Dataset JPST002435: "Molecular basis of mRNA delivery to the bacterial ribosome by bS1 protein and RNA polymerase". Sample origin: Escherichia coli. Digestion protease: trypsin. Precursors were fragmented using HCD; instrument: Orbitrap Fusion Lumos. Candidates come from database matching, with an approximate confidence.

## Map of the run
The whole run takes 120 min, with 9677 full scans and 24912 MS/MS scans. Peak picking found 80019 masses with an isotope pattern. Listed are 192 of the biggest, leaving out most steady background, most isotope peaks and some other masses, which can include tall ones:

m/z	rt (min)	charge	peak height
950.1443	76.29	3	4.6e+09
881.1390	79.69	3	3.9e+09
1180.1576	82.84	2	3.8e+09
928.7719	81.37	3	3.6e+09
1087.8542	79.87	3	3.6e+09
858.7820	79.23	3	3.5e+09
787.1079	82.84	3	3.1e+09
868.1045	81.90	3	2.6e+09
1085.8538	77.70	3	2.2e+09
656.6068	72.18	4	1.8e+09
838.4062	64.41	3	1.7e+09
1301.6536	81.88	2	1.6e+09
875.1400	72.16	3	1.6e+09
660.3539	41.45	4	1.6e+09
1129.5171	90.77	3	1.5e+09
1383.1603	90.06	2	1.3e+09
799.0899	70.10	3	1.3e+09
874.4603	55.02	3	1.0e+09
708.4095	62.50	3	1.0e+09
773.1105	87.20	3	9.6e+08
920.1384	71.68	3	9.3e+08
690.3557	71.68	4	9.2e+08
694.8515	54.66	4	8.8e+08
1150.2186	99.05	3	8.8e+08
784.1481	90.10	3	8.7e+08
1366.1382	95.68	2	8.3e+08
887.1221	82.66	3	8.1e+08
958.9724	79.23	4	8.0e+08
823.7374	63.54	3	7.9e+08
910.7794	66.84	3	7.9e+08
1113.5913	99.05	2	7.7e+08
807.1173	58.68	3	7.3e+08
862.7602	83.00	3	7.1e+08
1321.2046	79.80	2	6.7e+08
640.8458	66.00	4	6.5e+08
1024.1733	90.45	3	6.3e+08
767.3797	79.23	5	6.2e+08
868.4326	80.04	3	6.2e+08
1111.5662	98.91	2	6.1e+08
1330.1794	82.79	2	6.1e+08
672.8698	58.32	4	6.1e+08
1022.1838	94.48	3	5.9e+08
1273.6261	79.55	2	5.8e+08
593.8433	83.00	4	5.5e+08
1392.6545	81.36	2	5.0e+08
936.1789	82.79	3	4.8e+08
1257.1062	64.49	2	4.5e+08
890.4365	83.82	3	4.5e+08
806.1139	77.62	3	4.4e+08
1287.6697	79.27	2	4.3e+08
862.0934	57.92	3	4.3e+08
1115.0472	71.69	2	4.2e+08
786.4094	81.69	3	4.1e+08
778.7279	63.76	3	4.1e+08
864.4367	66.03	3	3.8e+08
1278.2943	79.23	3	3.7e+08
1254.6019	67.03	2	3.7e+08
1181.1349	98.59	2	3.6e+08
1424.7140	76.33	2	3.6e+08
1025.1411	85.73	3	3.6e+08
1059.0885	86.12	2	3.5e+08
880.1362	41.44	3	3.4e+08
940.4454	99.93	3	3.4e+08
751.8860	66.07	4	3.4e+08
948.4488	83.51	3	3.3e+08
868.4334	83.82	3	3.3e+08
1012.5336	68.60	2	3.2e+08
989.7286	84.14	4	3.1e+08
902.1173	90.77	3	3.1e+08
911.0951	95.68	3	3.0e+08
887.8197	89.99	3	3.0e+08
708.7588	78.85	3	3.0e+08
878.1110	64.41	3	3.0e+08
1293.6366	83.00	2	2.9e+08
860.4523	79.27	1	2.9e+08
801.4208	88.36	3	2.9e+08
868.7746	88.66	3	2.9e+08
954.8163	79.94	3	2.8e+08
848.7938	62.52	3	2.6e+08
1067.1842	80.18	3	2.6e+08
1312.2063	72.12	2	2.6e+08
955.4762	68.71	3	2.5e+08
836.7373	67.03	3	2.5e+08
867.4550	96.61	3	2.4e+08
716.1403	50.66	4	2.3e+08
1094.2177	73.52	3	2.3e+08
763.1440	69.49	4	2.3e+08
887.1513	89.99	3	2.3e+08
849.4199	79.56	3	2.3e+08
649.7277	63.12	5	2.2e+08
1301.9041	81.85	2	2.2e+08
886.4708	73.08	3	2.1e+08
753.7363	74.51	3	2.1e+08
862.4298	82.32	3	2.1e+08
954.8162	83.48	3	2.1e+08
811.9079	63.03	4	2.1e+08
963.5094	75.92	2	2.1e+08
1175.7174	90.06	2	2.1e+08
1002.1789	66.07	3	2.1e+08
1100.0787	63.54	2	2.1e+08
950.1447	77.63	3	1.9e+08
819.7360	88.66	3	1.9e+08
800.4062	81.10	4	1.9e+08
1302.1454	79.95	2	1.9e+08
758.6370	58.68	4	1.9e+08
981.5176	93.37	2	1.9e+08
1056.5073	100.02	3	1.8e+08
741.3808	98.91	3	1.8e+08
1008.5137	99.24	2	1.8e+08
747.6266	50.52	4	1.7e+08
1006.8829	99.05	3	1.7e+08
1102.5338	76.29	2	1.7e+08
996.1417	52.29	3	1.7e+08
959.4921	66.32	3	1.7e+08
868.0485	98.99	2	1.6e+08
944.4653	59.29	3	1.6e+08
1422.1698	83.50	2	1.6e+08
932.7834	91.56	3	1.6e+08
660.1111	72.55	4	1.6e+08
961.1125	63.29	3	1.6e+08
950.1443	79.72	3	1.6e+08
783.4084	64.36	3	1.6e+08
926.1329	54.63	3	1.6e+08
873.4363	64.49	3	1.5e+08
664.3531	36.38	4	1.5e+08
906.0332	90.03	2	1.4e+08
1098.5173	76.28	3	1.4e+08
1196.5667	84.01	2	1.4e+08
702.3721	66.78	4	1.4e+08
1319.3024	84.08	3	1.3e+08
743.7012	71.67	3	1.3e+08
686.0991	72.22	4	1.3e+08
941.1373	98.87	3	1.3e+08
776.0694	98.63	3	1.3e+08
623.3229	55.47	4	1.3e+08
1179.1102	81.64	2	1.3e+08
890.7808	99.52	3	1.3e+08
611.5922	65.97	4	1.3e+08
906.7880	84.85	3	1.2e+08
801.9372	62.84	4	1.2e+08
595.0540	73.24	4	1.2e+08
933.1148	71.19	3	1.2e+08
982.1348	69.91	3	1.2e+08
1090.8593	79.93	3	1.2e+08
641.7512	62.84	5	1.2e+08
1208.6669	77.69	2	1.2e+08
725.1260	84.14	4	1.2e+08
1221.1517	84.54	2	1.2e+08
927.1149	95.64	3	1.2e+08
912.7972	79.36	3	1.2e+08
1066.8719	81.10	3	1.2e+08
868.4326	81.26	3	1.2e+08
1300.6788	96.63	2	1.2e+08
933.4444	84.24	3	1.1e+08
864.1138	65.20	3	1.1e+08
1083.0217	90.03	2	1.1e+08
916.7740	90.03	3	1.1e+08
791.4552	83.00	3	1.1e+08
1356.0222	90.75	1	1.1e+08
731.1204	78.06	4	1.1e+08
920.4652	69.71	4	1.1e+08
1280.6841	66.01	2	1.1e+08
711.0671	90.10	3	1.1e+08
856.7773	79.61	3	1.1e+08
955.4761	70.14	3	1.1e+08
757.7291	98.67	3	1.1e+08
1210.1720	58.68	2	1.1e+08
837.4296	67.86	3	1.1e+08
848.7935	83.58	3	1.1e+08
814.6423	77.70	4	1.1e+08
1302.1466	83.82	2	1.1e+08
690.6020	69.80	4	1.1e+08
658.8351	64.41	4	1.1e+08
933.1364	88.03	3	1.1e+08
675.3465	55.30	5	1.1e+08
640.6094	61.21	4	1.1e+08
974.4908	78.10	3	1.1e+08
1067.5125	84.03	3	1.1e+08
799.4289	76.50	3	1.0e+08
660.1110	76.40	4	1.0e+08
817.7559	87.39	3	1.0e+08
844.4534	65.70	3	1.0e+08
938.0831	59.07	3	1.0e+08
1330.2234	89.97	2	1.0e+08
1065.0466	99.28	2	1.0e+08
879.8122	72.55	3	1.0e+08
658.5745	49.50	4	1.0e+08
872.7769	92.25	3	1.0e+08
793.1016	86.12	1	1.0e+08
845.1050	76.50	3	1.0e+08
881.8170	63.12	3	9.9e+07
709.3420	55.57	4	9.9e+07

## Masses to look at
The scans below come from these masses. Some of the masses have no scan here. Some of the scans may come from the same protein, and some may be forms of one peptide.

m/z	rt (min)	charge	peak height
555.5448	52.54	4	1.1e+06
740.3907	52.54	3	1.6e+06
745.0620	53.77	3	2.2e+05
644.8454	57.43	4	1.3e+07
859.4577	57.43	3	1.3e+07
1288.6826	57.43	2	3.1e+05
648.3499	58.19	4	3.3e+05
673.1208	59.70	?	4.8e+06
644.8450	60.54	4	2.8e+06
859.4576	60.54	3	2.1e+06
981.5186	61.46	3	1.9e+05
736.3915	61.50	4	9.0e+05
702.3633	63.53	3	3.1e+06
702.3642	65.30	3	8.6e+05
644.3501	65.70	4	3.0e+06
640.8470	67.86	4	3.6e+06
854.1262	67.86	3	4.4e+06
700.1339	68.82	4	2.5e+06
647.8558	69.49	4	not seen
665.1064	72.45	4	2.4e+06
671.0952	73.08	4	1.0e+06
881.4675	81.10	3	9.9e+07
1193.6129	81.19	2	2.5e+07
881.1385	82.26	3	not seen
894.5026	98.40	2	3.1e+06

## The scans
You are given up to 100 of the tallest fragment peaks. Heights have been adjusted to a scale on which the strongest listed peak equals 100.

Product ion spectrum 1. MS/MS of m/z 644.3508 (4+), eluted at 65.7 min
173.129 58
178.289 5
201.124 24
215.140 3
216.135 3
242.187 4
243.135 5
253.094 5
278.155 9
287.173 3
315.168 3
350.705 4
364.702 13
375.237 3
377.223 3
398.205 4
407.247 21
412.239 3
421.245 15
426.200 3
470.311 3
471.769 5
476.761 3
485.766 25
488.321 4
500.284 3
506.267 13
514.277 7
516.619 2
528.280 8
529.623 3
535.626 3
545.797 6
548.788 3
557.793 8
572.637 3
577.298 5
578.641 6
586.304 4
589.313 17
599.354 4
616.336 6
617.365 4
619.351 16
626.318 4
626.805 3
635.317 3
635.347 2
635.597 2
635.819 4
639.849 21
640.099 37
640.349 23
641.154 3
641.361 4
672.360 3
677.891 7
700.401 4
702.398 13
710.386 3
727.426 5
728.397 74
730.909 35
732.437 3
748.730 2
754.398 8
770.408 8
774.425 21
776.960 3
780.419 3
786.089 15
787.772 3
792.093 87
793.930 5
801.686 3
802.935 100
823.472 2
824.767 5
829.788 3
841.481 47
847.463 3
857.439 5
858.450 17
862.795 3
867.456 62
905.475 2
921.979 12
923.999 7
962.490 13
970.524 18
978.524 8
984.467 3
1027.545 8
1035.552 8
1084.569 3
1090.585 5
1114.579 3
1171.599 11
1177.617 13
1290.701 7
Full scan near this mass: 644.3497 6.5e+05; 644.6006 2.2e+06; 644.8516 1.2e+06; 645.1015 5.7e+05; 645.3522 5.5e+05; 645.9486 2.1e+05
Call: unassigned

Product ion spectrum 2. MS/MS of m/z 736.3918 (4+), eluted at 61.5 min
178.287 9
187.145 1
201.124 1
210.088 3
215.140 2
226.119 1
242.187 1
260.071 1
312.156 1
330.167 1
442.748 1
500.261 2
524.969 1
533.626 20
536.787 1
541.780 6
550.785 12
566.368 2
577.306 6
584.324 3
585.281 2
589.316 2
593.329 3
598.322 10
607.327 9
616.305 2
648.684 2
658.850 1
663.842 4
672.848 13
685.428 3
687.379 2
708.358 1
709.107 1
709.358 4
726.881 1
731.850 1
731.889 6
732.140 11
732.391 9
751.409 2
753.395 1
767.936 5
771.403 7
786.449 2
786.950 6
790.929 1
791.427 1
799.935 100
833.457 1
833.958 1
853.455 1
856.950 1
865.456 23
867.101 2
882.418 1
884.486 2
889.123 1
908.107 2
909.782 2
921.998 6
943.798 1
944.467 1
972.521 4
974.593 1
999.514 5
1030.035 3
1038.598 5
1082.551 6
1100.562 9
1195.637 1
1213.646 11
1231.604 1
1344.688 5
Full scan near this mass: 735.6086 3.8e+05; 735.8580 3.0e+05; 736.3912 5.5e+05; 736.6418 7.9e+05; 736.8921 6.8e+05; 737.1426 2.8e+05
Call: ERLSLGDLDTLMPQDM[Oxidation]INAKPISAAVK
Assignment confidence: probable, 90%
From: DNA-directed RNA polymerase subunit beta (rpoB, P0A8V4)
Identified fragments:
m/z 799.935: y15++
m/z 865.456: y16++
m/z 533.626: y15+++
m/z 672.848: b12++
m/z 550.785: b10++
m/z 732.140: parent-NH3++++
m/z 1213.646: b11
m/z 598.322: b11-H2O++
m/z 1100.562: b10
m/z 607.327: b11++
m/z 732.391: parent-NH3++++ isotope
m/z 771.403: b7
m/z 541.780: b10-H2O++
m/z 921.998: y17++
m/z 1082.551: b10-H2O
m/z 731.889: parent-H2O++++
m/z 577.306: y16+++
m/z 1344.688: b12
m/z 767.936: y15-CH4SO++
m/z 999.514: b9
m/z 663.842: b12-H2O++
m/z 972.521: y18++
m/z 685.428: y7
m/z 1030.035: y19++
m/z 687.379: y13++
m/z 884.486: b8
m/z 648.684: y18+++
m/z 215.140: internal-TL
m/z 751.409: y14++
m/z 500.261: b9++
m/z 1195.637: b11-H2O
m/z 187.145: internal-TL-CO
m/z 833.958: y16-CH4SO++ isotope
m/z 226.119: internal-PQ
m/z 201.124: internal-LS
m/z 791.427: y15-NH3++
m/z 790.929: y15-H2O++
m/z 833.457: y16-CH4SO++
m/z 312.156: internal-LDT-H2O
m/z 753.395: b7-H2O
m/z 442.748: b8++
m/z 330.167: internal-LDT
m/z 856.950: y16-NH3++

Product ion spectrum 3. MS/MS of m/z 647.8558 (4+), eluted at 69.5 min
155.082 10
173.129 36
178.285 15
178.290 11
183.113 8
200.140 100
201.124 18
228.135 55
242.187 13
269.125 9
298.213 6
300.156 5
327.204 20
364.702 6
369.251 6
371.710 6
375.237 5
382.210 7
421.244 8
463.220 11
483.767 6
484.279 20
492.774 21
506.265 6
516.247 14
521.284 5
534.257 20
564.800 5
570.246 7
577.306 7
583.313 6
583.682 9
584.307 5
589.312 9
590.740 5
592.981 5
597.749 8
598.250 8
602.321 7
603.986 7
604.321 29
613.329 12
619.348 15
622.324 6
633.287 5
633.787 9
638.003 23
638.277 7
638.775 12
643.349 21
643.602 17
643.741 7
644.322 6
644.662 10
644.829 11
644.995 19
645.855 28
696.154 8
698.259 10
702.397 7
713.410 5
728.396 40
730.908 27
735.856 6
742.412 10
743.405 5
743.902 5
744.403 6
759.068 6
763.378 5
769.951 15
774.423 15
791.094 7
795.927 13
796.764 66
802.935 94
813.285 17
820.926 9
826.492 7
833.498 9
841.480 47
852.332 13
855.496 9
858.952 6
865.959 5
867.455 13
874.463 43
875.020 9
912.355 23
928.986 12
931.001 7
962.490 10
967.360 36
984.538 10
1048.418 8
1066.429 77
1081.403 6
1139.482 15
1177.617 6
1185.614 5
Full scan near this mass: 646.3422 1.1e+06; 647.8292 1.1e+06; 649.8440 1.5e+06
Call: unassigned

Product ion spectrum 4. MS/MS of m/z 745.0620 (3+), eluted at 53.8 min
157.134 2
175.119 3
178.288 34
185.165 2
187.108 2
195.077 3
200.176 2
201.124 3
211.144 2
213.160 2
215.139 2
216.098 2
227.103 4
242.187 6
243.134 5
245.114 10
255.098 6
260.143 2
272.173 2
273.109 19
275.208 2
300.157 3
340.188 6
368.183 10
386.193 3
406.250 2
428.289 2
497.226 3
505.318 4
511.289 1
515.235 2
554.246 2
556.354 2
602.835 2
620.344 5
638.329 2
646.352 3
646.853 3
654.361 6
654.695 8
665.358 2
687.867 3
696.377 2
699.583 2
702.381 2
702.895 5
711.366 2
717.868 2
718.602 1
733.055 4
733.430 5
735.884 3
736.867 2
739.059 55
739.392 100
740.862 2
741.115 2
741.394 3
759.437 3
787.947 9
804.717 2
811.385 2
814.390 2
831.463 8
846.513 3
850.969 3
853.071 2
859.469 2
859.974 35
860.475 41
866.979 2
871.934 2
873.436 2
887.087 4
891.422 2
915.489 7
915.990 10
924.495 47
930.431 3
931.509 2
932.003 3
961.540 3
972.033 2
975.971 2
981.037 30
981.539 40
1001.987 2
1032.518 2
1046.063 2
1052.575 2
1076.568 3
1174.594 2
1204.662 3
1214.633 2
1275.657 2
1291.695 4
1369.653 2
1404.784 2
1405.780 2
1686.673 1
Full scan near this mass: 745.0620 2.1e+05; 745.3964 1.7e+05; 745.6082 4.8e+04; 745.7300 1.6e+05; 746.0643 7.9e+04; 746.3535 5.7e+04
Call: EE[Methyl]IEGSGILSKDDIIDVMKK
Assignment confidence: possible, 60%
Alternatives: E[Methyl]EIEGSGILSKDDIIDVMKK - unlikely, 30%
Positional isomers that this scan does not fully resolve.
From: DNA-directed RNA polymerase subunit beta (rpoB, P0A8V4)
Identified fragments, assuming the first:
m/z 739.392: parent-NH3+++
m/z 739.059: parent-H2O+++
m/z 924.495: y17++
m/z 860.475: y16++ isotope
m/z 981.539: y18++ isotope
m/z 859.974: y16++
m/z 981.037: y18++
m/z 273.109: b2
m/z 368.183: b3-H2O
m/z 915.990: y17-NH3++
m/z 245.114: a2
m/z 787.947: y14++
m/z 654.695: y18+++ isotope
m/z 831.463: y15++
m/z 915.489: y17-H2O++
m/z 255.098: b2-H2O
m/z 654.361: y18+++
m/z 620.344: y5
m/z 733.430: y6
m/z 702.895: y12++
m/z 243.134: internal-IE
m/z 505.318: y4
m/z 1291.695: y11
m/z 1076.568: y9
m/z 1204.662: y10
m/z 846.513: y7
m/z 850.969: y16-H2O++
m/z 646.853: y11++ isotope
m/z 201.124: internal-LS
m/z 646.352: y11++
m/z 386.193: b3
m/z 961.540: y8
m/z 497.226: b4-H2O
m/z 300.157: internal-IEG
m/z 759.437: y13++
m/z 406.250: y3
m/z 215.139: internal-IE-CO
m/z 602.835: y10++
m/z 275.208: y2
m/z 972.033: y18-H2O++
m/z 1405.780: y12 isotope
m/z 1052.575: y19++
m/z 260.143: internal-MK
m/z 1404.784: y12
m/z 554.246: b5-H2O
m/z 811.385: b8-H2O
m/z 515.235: b4
m/z 1369.653: b13-H2O

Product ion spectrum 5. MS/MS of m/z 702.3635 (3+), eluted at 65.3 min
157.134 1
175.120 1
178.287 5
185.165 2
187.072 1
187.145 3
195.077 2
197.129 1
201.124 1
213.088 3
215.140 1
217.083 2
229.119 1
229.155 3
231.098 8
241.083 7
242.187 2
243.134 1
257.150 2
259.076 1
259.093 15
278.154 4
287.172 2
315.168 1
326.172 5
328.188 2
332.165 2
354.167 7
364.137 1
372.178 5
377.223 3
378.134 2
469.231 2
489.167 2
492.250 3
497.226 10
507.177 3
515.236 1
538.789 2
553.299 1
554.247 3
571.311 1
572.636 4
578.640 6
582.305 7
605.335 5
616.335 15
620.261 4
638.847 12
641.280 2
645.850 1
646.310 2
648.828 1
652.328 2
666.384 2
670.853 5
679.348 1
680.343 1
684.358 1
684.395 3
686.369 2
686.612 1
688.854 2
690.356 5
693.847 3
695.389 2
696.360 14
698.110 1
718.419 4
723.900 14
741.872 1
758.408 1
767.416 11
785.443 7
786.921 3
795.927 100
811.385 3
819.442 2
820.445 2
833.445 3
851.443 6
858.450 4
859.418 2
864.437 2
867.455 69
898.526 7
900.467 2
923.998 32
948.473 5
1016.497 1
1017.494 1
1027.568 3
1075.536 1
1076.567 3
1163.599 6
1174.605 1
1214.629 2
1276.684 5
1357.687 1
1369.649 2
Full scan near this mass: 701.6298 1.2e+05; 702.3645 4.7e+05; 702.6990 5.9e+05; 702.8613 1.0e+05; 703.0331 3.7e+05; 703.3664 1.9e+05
Call: EEIE[Methyl]GSGILSKDDIIDVMK
Assignment confidence: probable, 90%
From: DNA-directed RNA polymerase subunit beta (rpoB, P0A8V4)
Identified fragments:
m/z 795.927: y15++
m/z 867.455: y16++
m/z 923.998: y17++
m/z 616.335: y17+++
m/z 259.093: b2
m/z 723.900: y13++
m/z 696.360: parent-H2O+++
m/z 638.847: y11++
m/z 767.416: y14++
m/z 497.226: b4-H2O
m/z 231.098: a2
m/z 354.167: b3-H2O
m/z 582.305: y10++
m/z 241.083: b2-H2O
m/z 1163.599: y10
m/z 578.640: y16+++
m/z 605.335: y5
m/z 1276.684: y11
m/z 948.473: y8
m/z 372.178: b3
m/z 858.450: y16-H2O++
m/z 718.419: y6
m/z 278.154: y2
m/z 786.921: y15-H2O++
m/z 229.155: internal-IE[Methyl]-CO
m/z 377.223: y3
m/z 833.445: y7
m/z 554.247: b5-H2O
m/z 811.385: b8-H2O
m/z 492.250: y4
m/z 1076.567: y9
m/z 1369.649: b13-H2O
m/z 257.150: internal-IE[Methyl]
m/z 641.280: b6-H2O
m/z 538.789: y9++
m/z 328.188: internal-IDV
m/z 695.389: y12++
m/z 201.124: internal-LS
m/z 229.119: internal-DI
m/z 215.140: internal-EI-CO
m/z 315.168: internal-GSGI
m/z 515.236: b4
m/z 758.408: y14-H2O++
m/z 243.134: internal-EI
m/z 741.872: b14-H2O++

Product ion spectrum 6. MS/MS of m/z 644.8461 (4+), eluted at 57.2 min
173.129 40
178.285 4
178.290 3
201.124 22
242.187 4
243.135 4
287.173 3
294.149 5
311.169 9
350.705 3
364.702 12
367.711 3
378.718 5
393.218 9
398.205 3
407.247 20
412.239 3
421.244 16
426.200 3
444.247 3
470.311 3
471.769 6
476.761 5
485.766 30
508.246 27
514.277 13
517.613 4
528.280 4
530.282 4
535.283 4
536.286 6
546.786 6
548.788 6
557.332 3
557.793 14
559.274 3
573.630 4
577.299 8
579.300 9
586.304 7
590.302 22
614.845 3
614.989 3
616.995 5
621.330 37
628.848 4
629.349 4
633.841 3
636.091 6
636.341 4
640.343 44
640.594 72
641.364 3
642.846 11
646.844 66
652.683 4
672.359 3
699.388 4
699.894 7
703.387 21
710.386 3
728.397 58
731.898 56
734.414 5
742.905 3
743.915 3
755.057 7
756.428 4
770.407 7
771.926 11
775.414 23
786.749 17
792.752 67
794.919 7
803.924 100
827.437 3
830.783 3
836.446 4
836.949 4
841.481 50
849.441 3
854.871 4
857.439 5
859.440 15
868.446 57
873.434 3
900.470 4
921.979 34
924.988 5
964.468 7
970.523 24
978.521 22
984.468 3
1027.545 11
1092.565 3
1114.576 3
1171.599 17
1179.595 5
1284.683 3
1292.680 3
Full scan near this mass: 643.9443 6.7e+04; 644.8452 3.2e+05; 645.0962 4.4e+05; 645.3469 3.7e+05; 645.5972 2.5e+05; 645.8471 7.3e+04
Call: SLLREEIEGSGILSKDDIIDVM[Oxidation]K
Assignment confidence: confident, 99%
From: DNA-directed RNA polymerase subunit beta (rpoB, P0A8V4)
Identified fragments:
m/z 803.924: y15++
m/z 640.594: parent-NH3++++
m/z 792.752: y21+++
m/z 646.844: y11++
m/z 728.397: b6
m/z 868.446: y16++
m/z 731.898: y13++
m/z 841.481: b7
m/z 640.343: parent-H2O++++
m/z 173.129: a2
m/z 621.330: y5
m/z 921.979: b17++
m/z 485.766: b8++
m/z 508.246: y4
m/z 970.523: b8
m/z 775.414: y14++
m/z 978.521: b18++
m/z 201.124: b2
m/z 590.302: y10++
m/z 703.387: y12++
m/z 1171.599: b11
m/z 421.244: b7++
m/z 859.440: y16-H2O++
m/z 557.793: b10++
m/z 514.277: b9++
m/z 364.702: b6++
m/z 1027.545: b9
m/z 642.846: b12++
m/z 771.926: y15-CH4SO++
m/z 393.218: y3
m/z 311.169: y5++
m/z 579.300: y16+++
m/z 577.299: b11-H2O++
m/z 794.919: y15-H2O++
m/z 586.304: b11++
m/z 755.057: y20+++
m/z 964.468: y8
m/z 699.894: y13-CH4SO++
m/z 548.788: b10-H2O++
m/z 536.286: y15+++
m/z 546.786: y9++
m/z 294.149: y2
m/z 616.995: y17+++
m/z 924.988: y17++
m/z 1179.595: y10
m/z 476.761: b8-H2O++
m/z 734.414: y6
m/z 652.683: b18+++
m/z 528.280: internal-LREE
m/z 699.388: b13++
m/z 836.949: y16-CH4SO++ isotope
m/z 628.848: parent-CH4SO++++
m/z 243.135: internal-EI
m/z 900.470: y8-CH4SO
m/z 836.446: y16-CH4SO++
m/z 614.989: b17+++
m/z 1114.576: b10
m/z 1284.683: b12
m/z 849.441: y7
m/z 633.841: b12-H2O++
m/z 1092.565: y9
m/z 367.711: y6++
m/z 614.845: y11-CH4SO++
m/z 412.239: b7-H2O++
m/z 444.247: y4-CH4SO
m/z 1292.680: y11
m/z 710.386: b6-H2O
m/z 470.311: b4
m/z 742.905: b14++
m/z 557.332: y5-CH4SO

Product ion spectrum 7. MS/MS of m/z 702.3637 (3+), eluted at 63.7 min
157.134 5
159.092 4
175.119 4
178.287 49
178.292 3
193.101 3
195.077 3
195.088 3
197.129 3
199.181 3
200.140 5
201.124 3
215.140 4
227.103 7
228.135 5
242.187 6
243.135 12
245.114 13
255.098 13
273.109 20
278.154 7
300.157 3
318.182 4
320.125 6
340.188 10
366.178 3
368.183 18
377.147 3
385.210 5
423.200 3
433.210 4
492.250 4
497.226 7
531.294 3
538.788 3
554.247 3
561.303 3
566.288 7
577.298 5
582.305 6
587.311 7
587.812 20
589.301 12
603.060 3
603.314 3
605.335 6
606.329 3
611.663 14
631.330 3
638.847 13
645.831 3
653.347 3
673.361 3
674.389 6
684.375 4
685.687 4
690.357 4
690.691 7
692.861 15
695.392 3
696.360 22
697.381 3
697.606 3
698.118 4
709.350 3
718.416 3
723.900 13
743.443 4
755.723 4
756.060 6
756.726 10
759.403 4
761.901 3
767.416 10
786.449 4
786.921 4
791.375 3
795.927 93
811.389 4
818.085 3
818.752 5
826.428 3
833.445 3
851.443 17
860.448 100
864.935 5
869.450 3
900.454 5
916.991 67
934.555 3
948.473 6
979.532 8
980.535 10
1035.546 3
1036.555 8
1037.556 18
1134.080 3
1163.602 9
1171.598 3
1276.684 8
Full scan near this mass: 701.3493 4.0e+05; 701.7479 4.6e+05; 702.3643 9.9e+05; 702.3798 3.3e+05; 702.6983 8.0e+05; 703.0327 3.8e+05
Call: EE[Methyl]IEGSGILSKDDIIDVMK
Assignment confidence: possible, 45%
Alternatives: E[Methyl]EIEGSGILSKDDIIDVMK - possible, 45%
Positional isomers that this scan does not fully resolve.
From: DNA-directed RNA polymerase subunit beta (rpoB, P0A8V4)
Identified fragments, assuming the first:
m/z 860.448: y16++
m/z 795.927: y15++
m/z 916.991: y17++
m/z 696.360: parent-H2O+++
m/z 273.109: b2
m/z 368.183: b3-H2O
m/z 851.443: y16-H2O++
m/z 611.663: y17+++
m/z 638.847: y11++
m/z 255.098: b2-H2O
m/z 723.900: y13++
m/z 245.114: a2
m/z 243.135: internal-IE
m/z 767.416: y14++
m/z 1163.602: y10
m/z 1276.684: y11
m/z 278.154: y2
m/z 497.226: b4-H2O
m/z 582.305: y10++
m/z 605.335: y5
m/z 948.473: y8
m/z 864.935: b16++
m/z 215.140: internal-IE-CO
m/z 786.921: y15-H2O++
m/z 811.389: b8-H2O
m/z 492.250: y4
m/z 833.445: y7
m/z 718.416: y6
m/z 538.788: y9++
m/z 554.247: b5-H2O
m/z 300.157: internal-IEG
m/z 695.392: y12++
m/z 201.124: internal-LS

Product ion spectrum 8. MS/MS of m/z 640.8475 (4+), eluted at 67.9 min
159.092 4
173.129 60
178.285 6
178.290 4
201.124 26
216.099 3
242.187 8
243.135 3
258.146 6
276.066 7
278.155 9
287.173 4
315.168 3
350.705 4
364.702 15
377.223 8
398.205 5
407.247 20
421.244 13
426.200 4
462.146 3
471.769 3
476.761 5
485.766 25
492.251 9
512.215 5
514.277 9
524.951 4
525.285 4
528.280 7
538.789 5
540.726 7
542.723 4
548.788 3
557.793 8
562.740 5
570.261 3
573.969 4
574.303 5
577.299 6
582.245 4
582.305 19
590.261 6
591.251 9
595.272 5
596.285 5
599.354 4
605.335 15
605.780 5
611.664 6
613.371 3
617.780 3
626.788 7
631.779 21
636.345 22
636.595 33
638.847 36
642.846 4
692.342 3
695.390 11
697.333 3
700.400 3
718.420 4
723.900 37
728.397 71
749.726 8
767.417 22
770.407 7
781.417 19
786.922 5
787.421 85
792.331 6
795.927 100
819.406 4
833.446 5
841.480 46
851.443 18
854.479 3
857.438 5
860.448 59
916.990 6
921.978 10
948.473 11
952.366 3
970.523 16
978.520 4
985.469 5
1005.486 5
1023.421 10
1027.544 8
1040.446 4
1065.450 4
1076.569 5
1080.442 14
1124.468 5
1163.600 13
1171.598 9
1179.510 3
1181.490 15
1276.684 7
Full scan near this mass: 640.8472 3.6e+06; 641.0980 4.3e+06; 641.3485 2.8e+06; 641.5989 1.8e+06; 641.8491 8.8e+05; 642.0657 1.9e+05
Compared with scan 6, the neutral mass is about 15.99 Da lighter. Recurring here: scan 6's b8++, b9, b9++, b10++, b11, b12++, b17++ and b18++. Shifted by that mass: scan 6's y2 to 278.155, y3 to 377.223, y4 to 492.251, y5 to 605.335, y6 to 718.420.
Call: SLLREEIEGSGILSKDDIIDVMK
Assignment confidence: confident, 99%
From: DNA-directed RNA polymerase subunit beta (rpoB, P0A8V4)
Identified fragments:
m/z 795.927: y15++
m/z 787.421: y21+++
m/z 728.397: b6
m/z 173.129: a2
m/z 860.448: y16++
m/z 841.480: b7
m/z 723.900: y13++
m/z 638.847: y11++
m/z 636.595: parent-NH3++++
m/z 201.124: b2
m/z 485.766: b8++
m/z 636.345: parent-H2O++++
m/z 767.417: y14++
m/z 582.305: y10++
m/z 851.443: y16-H2O++
m/z 970.523: b8
m/z 364.702: b6++
m/z 605.335: y5
m/z 1163.600: y10
m/z 421.244: b7++
m/z 948.473: y8
m/z 695.390: y12++
m/z 921.978: b17++
m/z 1171.598: b11
m/z 514.277: b9++
m/z 492.251: y4
m/z 278.155: y2
m/z 1027.544: b9
m/z 557.793: b10++
m/z 749.726: y20+++
m/z 377.223: y3
m/z 528.280: internal-LREE
m/z 1276.684: y11
m/z 916.990: y17++
m/z 258.146: internal-SGI
m/z 611.664: y17+++
m/z 577.299: b11-H2O++
m/z 1076.569: y9
m/z 574.303: y16+++ isotope
m/z 538.789: y9++
m/z 786.922: y15-H2O++
m/z 476.761: b8-H2O++
m/z 833.446: y7
m/z 718.420: y6
m/z 350.705: y6-H2O++
m/z 978.520: b18++
m/z 573.969: y16+++
m/z 642.846: b12++
m/z 599.354: b5
m/z 700.400: a6
m/z 315.168: internal-GSGI
m/z 243.135: internal-EI
m/z 548.788: b10-H2O++

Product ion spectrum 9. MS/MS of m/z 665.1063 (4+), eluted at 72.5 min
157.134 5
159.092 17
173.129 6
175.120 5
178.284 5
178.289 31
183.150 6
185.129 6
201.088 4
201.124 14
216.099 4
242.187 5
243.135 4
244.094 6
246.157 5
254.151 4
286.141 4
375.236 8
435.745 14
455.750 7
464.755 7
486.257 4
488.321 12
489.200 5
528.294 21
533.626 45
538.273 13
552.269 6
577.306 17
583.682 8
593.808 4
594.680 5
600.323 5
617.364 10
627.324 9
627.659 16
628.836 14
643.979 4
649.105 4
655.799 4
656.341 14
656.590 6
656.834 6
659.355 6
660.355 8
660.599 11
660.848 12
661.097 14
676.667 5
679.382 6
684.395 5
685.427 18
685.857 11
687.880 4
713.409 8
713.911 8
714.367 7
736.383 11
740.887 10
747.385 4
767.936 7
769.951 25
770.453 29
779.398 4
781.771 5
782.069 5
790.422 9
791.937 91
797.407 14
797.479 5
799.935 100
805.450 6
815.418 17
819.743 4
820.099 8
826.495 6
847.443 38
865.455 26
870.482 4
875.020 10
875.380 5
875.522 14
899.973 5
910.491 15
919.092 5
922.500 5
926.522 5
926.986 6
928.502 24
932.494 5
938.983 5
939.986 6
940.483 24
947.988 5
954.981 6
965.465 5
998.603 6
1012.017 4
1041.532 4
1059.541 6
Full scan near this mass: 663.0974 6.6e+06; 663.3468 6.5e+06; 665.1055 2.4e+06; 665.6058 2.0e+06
Call: LSLGDLDTLM[Oxidation]PQDMINAKPISAAVK
Assignment confidence: possible, 45%
Alternatives: LSLGDLDTLMPQDM[Oxidation]INAKPISAAVK - possible, 45%
Positional isomers that this scan does not fully resolve.
From: DNA-directed RNA polymerase subunit beta (rpoB, P0A8V4)
Identified fragments, assuming the first:
m/z 791.937: y15++
m/z 865.455: y16++
m/z 928.502: b9
m/z 528.294: y15+++
m/z 685.427: y7
m/z 577.306: y16+++
m/z 815.418: b8
m/z 910.491: b9-H2O
m/z 661.097: parent-NH3++++ isotope
m/z 797.407: b8-H2O
m/z 201.124: b2
m/z 660.848: parent-NH3++++
m/z 660.599: parent-H2O++++
m/z 714.367: b7
m/z 173.129: a2
m/z 998.603: y10
m/z 679.382: y13++
m/z 782.069: y22+++
m/z 286.141: internal-LGD
m/z 486.257: b5
m/z 649.105: parent-CH4SO++++

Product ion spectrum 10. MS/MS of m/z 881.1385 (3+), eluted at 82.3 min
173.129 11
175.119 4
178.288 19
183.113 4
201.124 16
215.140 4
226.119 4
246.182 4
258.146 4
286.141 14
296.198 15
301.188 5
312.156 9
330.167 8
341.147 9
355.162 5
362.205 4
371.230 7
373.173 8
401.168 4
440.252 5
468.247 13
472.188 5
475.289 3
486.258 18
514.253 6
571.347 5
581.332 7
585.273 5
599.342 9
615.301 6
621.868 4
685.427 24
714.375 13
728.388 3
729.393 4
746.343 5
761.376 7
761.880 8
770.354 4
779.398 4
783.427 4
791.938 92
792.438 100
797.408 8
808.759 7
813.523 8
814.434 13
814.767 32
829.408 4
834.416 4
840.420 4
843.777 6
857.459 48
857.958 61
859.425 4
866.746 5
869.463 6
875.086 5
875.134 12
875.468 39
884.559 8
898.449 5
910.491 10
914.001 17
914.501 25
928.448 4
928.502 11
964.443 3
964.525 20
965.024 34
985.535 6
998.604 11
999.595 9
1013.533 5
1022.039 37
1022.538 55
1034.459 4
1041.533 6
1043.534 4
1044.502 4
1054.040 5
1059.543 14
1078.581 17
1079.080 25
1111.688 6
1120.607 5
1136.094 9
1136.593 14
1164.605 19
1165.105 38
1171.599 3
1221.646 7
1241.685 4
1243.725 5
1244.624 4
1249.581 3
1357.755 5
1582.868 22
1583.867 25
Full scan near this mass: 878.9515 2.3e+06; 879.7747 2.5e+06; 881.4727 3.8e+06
Call: LSLGDLDTLMPQDMINAKPISAAVK
Assignment confidence: confident, 99%
From: DNA-directed RNA polymerase subunit beta (rpoB, P0A8V4)
Identified fragments:
m/z 792.438: y15++ isotope
m/z 791.938: y15++
m/z 857.958: y16++ isotope
m/z 1022.538: y19++ isotope
m/z 857.459: y16++
m/z 875.468: parent-NH3+++
m/z 1165.105: y22++ isotope
m/z 1022.039: y19++
m/z 965.024: y18++ isotope
m/z 814.767: y23+++ isotope
m/z 914.501: y17++ isotope
m/z 1583.867: y15 isotope
m/z 1079.080: y20++ isotope
m/z 685.427: y7
m/z 1582.868: y15
m/z 964.525: y18++
m/z 1164.605: y22++
m/z 486.258: b5
m/z 914.001: y17++
m/z 1078.581: y20++
m/z 201.124: b2
m/z 296.198: b3-H2O
m/z 286.141: internal-LGD
m/z 1136.593: y21++ isotope
m/z 1059.543: b10
m/z 714.375: b7
m/z 468.247: b5-H2O
m/z 814.434: y23+++
m/z 875.134: parent-H2O+++
m/z 998.604: y10
m/z 928.502: b9
m/z 173.129: a2
m/z 910.491: b9-H2O
m/z 599.342: b6
m/z 341.147: internal-PQD
m/z 1136.094: y21++
m/z 312.156: internal-LDT-H2O
m/z 330.167: internal-LDT
m/z 797.408: b8-H2O
m/z 373.173: internal-SLGD
m/z 813.523: y8
m/z 884.559: y9
m/z 581.332: b6-H2O
m/z 371.230: b4
m/z 1041.533: b10-H2O
m/z 1111.688: y11
m/z 472.188: internal-MPQD
m/z 440.252: internal-PISAA
m/z 585.273: internal-PQDMI
m/z 1357.755: y13
m/z 1013.533: y19-NH3++
m/z 571.347: y6-NH3
m/z 401.168: internal-GDLD
m/z 258.146: internal-SLG
m/z 783.427: y15-NH3++
m/z 246.182: y2
m/z 226.119: internal-PQ
m/z 621.868: y12++
m/z 215.140: internal-TL
m/z 183.113: b2-H2O
m/z 475.289: y5

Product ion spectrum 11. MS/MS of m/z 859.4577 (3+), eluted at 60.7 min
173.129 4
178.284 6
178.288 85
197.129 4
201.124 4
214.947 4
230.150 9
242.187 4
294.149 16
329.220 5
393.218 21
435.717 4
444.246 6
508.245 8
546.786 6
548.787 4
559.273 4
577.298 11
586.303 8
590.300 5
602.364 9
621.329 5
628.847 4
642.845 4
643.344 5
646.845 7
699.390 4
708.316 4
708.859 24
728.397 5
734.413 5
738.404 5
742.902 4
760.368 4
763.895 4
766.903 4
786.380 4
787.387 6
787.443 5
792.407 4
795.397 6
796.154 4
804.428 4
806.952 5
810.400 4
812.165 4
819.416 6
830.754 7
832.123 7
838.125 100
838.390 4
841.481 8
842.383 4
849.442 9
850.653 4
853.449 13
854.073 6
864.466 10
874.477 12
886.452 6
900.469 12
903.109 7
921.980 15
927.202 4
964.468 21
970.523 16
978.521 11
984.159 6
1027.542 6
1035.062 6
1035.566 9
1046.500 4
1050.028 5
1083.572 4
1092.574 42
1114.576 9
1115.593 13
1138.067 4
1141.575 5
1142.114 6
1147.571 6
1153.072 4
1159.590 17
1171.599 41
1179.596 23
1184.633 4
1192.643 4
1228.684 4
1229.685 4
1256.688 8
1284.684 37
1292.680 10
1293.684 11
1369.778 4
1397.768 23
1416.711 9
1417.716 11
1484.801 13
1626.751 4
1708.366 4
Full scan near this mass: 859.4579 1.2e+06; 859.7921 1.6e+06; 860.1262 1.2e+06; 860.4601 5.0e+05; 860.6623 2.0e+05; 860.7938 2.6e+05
The same neutral mass as scan 6, in a different charge state, but 3 min later. The peaks in common include scan 6's y6, y7, y8, y9++, y10, y10++, y11 and y11++.
Call: SLLREEIEGSGILSKDDIIDVM[Oxidation]K
Assignment confidence: confident, 99%
From: DNA-directed RNA polymerase subunit beta (rpoB, P0A8V4)
Identified fragments:
m/z 838.125: parent-CH4SO+++
m/z 1171.599: b11
m/z 1284.684: b12
m/z 1397.768: b13
m/z 1179.596: y10
m/z 393.218: y3
m/z 964.468: y8
m/z 970.523: b8
m/z 294.149: y2
m/z 921.980: b17++
m/z 1484.801: b14
m/z 1115.593: y10-CH4SO
m/z 853.449: parent-H2O+++
m/z 900.469: y8-CH4SO
m/z 577.298: b11-H2O++
m/z 978.521: b18++
m/z 1293.684: y11 isotope
m/z 1292.680: y11
m/z 864.466: b16++
m/z 849.442: y7
m/z 1114.576: b10
m/z 230.150: y2-CH4SO
m/z 1035.566: b19++ isotope
m/z 1256.688: a12
m/z 586.303: b11++
m/z 508.245: y4
m/z 841.481: b7
m/z 646.845: y11++
m/z 1027.542: b9
m/z 444.246: y4-CH4SO
m/z 1142.114: b21++
m/z 1035.062: b19++
m/z 546.786: y9++
m/z 621.329: y5
m/z 590.300: y10++
m/z 728.397: b6
m/z 734.413: y6
m/z 329.220: y3-CH4SO
m/z 643.344: b12++ isotope
m/z 806.952: b15++
m/z 1083.572: b20-H2O++
m/z 1369.778: a13
m/z 642.845: b12++
m/z 1229.685: y11-CH4SO isotope
m/z 201.124: b2
m/z 1228.684: y11-CH4SO
m/z 742.902: b14++
m/z 548.787: b10-H2O++
m/z 766.903: y14-NH3++
m/z 173.129: a2
m/z 699.390: b13++

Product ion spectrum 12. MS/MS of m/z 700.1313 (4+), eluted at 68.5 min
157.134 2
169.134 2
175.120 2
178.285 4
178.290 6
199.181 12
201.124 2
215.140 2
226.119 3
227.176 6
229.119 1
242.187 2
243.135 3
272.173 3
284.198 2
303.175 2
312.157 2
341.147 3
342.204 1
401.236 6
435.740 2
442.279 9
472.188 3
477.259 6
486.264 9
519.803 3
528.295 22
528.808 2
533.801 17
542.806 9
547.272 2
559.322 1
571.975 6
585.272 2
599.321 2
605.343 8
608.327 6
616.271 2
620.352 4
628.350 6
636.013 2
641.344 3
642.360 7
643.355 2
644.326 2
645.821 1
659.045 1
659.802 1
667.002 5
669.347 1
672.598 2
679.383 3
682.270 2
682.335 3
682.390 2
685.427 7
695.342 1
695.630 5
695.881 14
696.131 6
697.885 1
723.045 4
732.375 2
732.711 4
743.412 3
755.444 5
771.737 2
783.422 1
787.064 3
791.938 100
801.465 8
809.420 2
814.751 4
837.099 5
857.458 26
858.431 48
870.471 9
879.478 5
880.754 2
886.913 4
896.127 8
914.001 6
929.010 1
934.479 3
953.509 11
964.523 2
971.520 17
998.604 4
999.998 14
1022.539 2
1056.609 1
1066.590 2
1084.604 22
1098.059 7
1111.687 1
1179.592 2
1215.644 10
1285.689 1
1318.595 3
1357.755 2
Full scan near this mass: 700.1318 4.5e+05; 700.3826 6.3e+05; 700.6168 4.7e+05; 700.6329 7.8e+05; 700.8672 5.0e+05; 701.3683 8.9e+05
Against scan 10, this peptide measures about 156.10 Da heavier. The peaks in common include scan 10's y7, y10, y11, y13, y15++, y16++, y17++ and y18++. Moved by the same mass: scan 10's b5 to 642.360 (b6 here), b6 to 755.444 (b7 here), b7 to 870.471 (b8 here), b9 to 1084.604 (b10 here), b10 to 1215.644 (b11 here).
Call: RLSLGDLDTLMPQDMINAKPISAAVK
Assignment confidence: probable, 90%
From: DNA-directed RNA polymerase subunit beta (rpoB, P0A8V4)
Identified fragments:
m/z 791.938: y15++
m/z 857.458: y16++
m/z 528.295: y15+++
m/z 1084.604: b10
m/z 971.520: b9
m/z 533.801: b10-H2O++
m/z 695.881: parent-NH3++++
m/z 953.509: b9-H2O
m/z 1215.644: b11
m/z 542.806: b10++
m/z 486.264: b9++
m/z 870.471: b8
m/z 642.360: b6
m/z 685.427: y7
m/z 571.975: y16+++
m/z 696.131: parent-NH3++++ isotope
m/z 477.259: b9-H2O++
m/z 608.327: b11++
m/z 914.001: y17++
m/z 755.444: b7
m/z 695.630: parent-H2O++++
m/z 998.604: y10
m/z 341.147: internal-PQD
m/z 226.119: internal-PQ
m/z 472.188: internal-MPQD
m/z 743.412: y14++
m/z 679.383: y13++
m/z 585.272: internal-PQDMI
m/z 964.523: y18++
m/z 599.321: b11-H2O++
m/z 643.355: y18+++
m/z 1066.590: b10-H2O
m/z 215.140: internal-TL
m/z 435.740: b8++
m/z 201.124: internal-LS
m/z 1357.755: y13
m/z 1111.687: y11
m/z 783.422: y15-NH3++
m/z 1056.609: a10
m/z 229.119: internal-DL

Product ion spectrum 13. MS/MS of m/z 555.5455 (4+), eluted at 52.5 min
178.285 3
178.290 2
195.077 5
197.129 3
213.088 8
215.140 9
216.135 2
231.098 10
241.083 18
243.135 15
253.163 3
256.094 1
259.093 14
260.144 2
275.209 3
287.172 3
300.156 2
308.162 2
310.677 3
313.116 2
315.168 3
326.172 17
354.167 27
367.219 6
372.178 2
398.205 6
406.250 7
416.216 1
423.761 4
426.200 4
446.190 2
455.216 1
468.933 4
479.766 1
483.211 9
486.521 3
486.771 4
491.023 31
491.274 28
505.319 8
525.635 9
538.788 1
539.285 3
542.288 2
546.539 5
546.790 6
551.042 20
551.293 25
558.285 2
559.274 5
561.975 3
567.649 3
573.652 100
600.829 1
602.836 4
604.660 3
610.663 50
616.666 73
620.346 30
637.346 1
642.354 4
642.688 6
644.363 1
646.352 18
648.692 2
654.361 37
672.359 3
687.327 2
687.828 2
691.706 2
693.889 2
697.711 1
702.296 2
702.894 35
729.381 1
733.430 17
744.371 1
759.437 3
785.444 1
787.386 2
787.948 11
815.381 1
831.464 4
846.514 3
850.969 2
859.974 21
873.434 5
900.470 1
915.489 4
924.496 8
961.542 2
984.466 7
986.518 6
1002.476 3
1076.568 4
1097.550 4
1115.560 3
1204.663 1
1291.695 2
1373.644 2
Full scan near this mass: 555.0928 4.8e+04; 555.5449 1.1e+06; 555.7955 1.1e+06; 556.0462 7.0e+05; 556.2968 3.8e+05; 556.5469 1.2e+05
Against scan 5, the neutral mass is about 114.08 Da heavier. Shared peaks include that scan's b2 and b3. Moved by the same mass, divided by the ion's charge: scan 5's y16++ to 924.496 (y17++ here), y16+++ to 616.666 (y17+++ here), y17+++ to 654.361 (y18+++ here).
Call: EEIEGSGILSKDDIIDVMKK
Assignment confidence: confident, 99%
From: DNA-directed RNA polymerase subunit beta (rpoB, P0A8V4)
Identified fragments:
m/z 573.652: y16+++
m/z 616.666: y17+++
m/z 654.361: y18+++
m/z 702.894: y12++
m/z 491.023: y18++++
m/z 620.346: y5
m/z 491.274: y18++++ isotope
m/z 354.167: b3-H2O
m/z 551.293: parent-NH3++++
m/z 859.974: y16++
m/z 551.042: parent-H2O++++
m/z 646.352: y11++
m/z 241.083: b2-H2O
m/z 733.430: y6
m/z 243.135: internal-EI
m/z 259.093: b2
m/z 787.948: y14++
m/z 231.098: a2
m/z 483.211: b4-H2O
m/z 215.140: internal-EI-CO
m/z 525.635: y14+++
m/z 924.496: y17++
m/z 505.319: y4
m/z 406.250: y3
m/z 367.219: y6++
m/z 468.933: y12+++
m/z 1076.568: y9
m/z 602.836: y10++
m/z 831.464: y15++
m/z 423.761: y7++
m/z 915.489: y17-H2O++
m/z 759.437: y13++
m/z 275.209: y2
m/z 253.163: y4++
m/z 846.514: y7
m/z 315.168: internal-GSGI
m/z 310.677: y5++
m/z 687.828: b13++ isotope
m/z 961.542: y8
m/z 446.190: internal-SKDD
m/z 687.327: b13++
m/z 693.889: y12-H2O++
m/z 300.156: internal-IEG
m/z 702.296: b7
m/z 260.144: internal-MK
m/z 1373.644: b13
m/z 372.178: b3
m/z 787.386: a8
m/z 1291.695: y11
m/z 850.969: y16-H2O++
m/z 216.135: internal-SK
m/z 637.346: y11-H2O++
m/z 815.381: b8
m/z 538.788: y9++
m/z 1204.663: y10

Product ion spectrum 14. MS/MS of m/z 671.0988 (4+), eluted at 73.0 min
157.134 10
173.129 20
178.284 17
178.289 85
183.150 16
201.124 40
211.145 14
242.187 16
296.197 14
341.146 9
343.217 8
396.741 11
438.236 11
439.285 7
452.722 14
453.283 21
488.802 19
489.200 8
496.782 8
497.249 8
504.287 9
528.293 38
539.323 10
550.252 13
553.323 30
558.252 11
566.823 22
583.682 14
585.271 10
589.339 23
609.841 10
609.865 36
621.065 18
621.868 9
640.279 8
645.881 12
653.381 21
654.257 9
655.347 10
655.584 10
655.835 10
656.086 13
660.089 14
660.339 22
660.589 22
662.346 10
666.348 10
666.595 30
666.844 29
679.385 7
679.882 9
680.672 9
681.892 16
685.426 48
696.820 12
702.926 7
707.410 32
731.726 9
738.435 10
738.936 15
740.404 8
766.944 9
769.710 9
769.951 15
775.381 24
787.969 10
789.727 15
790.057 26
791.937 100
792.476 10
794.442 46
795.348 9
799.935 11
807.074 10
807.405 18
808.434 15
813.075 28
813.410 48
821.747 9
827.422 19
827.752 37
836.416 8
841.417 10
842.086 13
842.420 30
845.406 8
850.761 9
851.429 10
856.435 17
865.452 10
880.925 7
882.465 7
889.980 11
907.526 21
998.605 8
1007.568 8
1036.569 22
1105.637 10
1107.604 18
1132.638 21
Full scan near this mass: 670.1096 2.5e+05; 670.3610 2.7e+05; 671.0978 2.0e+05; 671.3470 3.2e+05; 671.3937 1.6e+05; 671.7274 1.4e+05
Call: LSLGDLDTLM[Oxidation]PQDMINAKPISAAVK + an aluminium ion in place of three protons (+23.958 Da) (site open)
Assignment confidence: possible, 40%
Alternatives: anything else - possible, 60%
From: DNA-directed RNA polymerase subunit beta (rpoB, P0A8V4), if the peptide is right
Identified fragments:
m/z 791.937: y15++
m/z 685.426: y7
m/z 201.124: b2
m/z 528.293: y15+++
m/z 827.752: y23+++
m/z 666.595: parent-H2O++++
m/z 666.844: parent-NH3++++
m/z 790.057: y22+++
m/z 173.129: a2
m/z 621.065: y23++++
m/z 296.197: b3-H2O
m/z 865.452: y16++
m/z 539.323: internal-PISAAV
m/z 585.271: internal-PQDMI
m/z 341.146: internal-PQD
m/z 621.868: y12++
m/z 679.882: y13++ isotope
m/z 998.605: y10
m/z 343.217: y7++
m/z 679.385: y13++

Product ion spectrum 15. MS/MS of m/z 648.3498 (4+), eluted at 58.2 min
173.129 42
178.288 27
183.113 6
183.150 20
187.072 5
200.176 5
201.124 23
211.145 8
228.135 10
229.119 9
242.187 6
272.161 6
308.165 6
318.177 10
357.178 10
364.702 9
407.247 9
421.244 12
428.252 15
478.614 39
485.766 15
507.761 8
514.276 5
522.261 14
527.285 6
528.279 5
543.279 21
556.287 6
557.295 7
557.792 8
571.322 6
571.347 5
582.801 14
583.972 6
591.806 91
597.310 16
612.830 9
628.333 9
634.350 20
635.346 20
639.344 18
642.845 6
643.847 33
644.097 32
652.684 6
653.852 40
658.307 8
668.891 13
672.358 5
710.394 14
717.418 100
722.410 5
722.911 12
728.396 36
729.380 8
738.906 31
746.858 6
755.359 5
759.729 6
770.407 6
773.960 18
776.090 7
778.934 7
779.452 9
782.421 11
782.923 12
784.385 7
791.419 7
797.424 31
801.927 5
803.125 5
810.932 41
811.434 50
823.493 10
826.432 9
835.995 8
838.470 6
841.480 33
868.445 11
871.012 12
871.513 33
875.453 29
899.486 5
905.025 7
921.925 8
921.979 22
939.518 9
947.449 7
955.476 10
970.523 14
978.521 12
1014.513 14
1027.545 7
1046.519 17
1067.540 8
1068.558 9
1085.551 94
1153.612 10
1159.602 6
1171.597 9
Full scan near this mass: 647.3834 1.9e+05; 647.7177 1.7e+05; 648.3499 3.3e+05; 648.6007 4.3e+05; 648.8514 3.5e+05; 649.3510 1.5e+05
Call: not identified

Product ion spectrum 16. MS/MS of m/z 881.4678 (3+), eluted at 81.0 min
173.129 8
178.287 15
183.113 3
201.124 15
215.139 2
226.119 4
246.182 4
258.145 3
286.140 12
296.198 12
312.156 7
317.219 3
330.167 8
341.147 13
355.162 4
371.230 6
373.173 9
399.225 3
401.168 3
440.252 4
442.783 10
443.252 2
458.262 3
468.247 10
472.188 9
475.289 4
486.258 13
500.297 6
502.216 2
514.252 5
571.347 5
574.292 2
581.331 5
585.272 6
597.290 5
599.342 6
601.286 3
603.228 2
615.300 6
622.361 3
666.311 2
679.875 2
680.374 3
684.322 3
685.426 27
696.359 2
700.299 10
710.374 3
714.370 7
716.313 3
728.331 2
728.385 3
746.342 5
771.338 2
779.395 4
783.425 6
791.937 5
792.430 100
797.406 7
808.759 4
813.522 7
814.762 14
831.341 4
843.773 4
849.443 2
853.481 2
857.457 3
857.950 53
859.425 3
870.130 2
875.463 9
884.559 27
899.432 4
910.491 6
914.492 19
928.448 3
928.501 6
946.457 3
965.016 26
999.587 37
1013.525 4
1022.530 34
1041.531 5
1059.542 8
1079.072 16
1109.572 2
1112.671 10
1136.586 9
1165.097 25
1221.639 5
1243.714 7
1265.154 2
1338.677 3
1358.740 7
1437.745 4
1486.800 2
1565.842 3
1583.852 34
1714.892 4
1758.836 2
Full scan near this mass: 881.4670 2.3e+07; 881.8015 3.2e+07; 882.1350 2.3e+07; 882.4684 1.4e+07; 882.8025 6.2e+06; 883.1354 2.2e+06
Against scan 10, the neutral mass is about 0.99 Da heavier. The peaks in common include that scan's b7, b9, b10, y2, y5, y7, y8 and y9. Shifted by that mass, divided by the ion's charge: that scan's y10 to 999.587, y11 to 1112.671, y12++ to 622.361, y13 to 1358.740, y15 to 1583.852.
Call: LSLGDLDTLMPQDMIN[Deamidated]AKPISAAVK
Assignment confidence: confident, 99%
From: DNA-directed RNA polymerase subunit beta (rpoB, P0A8V4)
Identified fragments:
m/z 792.430: y15++
m/z 857.950: y16++
m/z 999.587: y10
m/z 1583.852: y15
m/z 1022.530: y19++
m/z 884.559: y9
m/z 685.426: y7
m/z 965.016: y18++
m/z 1165.097: y22++
m/z 914.492: y17++
m/z 1079.072: y20++
m/z 201.124: b2
m/z 814.762: y23+++
m/z 341.147: internal-PQD
m/z 486.258: b5
m/z 286.140: internal-LGD
m/z 296.198: b3-H2O
m/z 468.247: b5-H2O
m/z 442.783: y9++
m/z 700.299: internal-PQDMIN[Deamidated]
m/z 1112.671: y11
m/z 373.173: internal-SLGD
m/z 472.188: internal-MPQD
m/z 875.463: parent-H2O+++
m/z 1136.586: y21++
m/z 1059.542: b10
m/z 173.129: a2
m/z 330.167: internal-LDT
m/z 1243.714: y12
m/z 1358.740: y13
m/z 813.522: y8
m/z 312.156: internal-LDT-H2O
m/z 797.406: b8-H2O
m/z 714.370: b7
m/z 928.501: b9
m/z 585.272: internal-PQDMI
m/z 910.491: b9-H2O
m/z 500.297: y10++
m/z 599.342: b6
m/z 783.425: y15-H2O++
m/z 371.230: b4
m/z 1041.531: b10-H2O
m/z 581.331: b6-H2O
m/z 1221.639: y23++
m/z 571.347: y6-NH3
m/z 475.289: y5
m/z 246.182: y2
m/z 226.119: internal-PQ
m/z 1714.892: y16
m/z 843.773: y24+++
m/z 1013.525: y19-H2O++
m/z 440.252: internal-PISAA
m/z 401.168: internal-GDLD
m/z 317.219: y3
m/z 622.361: y12++
m/z 258.145: internal-SLG
m/z 399.225: internal-LGDL
m/z 183.113: b2-H2O
m/z 458.262: y5-NH3
m/z 680.374: y13++ isotope
m/z 1565.842: y15-H2O
m/z 215.139: internal-TL
m/z 443.252: internal-LDTL
m/z 849.443: y16-NH3++
m/z 679.875: y13++
m/z 1486.800: y14
m/z 696.359: b7-H2O
m/z 1758.836: b16
m/z 1265.154: y24++

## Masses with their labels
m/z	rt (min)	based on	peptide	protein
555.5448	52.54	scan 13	EEIEGSGILSKDDIIDVMKK	rpoB
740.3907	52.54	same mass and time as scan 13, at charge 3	EEIEGSGILSKDDIIDVMKK	rpoB
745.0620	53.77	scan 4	EE[Methyl]IEGSGILSKDDIIDVMKK (site uncertain)	rpoB
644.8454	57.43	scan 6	SLLREEIEGSGILSKDDIIDVM[Oxidation]K	rpoB
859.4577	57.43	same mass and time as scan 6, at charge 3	SLLREEIEGSGILSKDDIIDVM[Oxidation]K	rpoB
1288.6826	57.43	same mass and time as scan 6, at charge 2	SLLREEIEGSGILSKDDIIDVM[Oxidation]K	rpoB
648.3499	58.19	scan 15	not assigned	-
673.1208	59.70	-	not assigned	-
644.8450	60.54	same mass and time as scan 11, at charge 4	SLLREEIEGSGILSKDDIIDVM[Oxidation]K	rpoB
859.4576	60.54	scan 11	SLLREEIEGSGILSKDDIIDVM[Oxidation]K	rpoB
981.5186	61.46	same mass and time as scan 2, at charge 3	ERLSLGDLDTLMPQDM[Oxidation]INAKPISAAVK	rpoB
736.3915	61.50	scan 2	ERLSLGDLDTLMPQDM[Oxidation]INAKPISAAVK	rpoB
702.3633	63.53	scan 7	EE[Methyl]IEGSGILSKDDIIDVMK (site uncertain)	rpoB
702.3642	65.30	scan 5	EEIE[Methyl]GSGILSKDDIIDVMK	rpoB
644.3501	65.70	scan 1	not assigned	-
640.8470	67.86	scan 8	SLLREEIEGSGILSKDDIIDVMK	rpoB
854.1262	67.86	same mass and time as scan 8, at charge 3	SLLREEIEGSGILSKDDIIDVMK	rpoB
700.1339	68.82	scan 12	RLSLGDLDTLMPQDMINAKPISAAVK	rpoB
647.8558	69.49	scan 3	not assigned	-
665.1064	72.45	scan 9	LSLGDLDTLM[Oxidation]PQDMINAKPISAAVK (site uncertain)	rpoB
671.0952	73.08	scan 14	LSLGDLDTLM[Oxidation]PQDMINAKPISAAVK plus an aluminium ion in place of three protons (+23.958 Da), site not determined (only a guess)	rpoB, if the peptide is right
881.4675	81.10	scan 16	LSLGDLDTLMPQDMIN[Deamidated]AKPISAAVK	rpoB
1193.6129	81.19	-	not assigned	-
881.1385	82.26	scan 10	LSLGDLDTLMPQDMINAKPISAAVK	rpoB
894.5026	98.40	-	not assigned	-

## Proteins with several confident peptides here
- Scans 2, 4, 5, 6, 7, 8, 9, 10, 11, 12, 13 and 16: 6 peptides of DNA-directed RNA polymerase subunit beta (rpoB, P0A8V4). These scans cover residues 408-431 and 477-503 of its 1342 residues. Scan 14 may belong here too.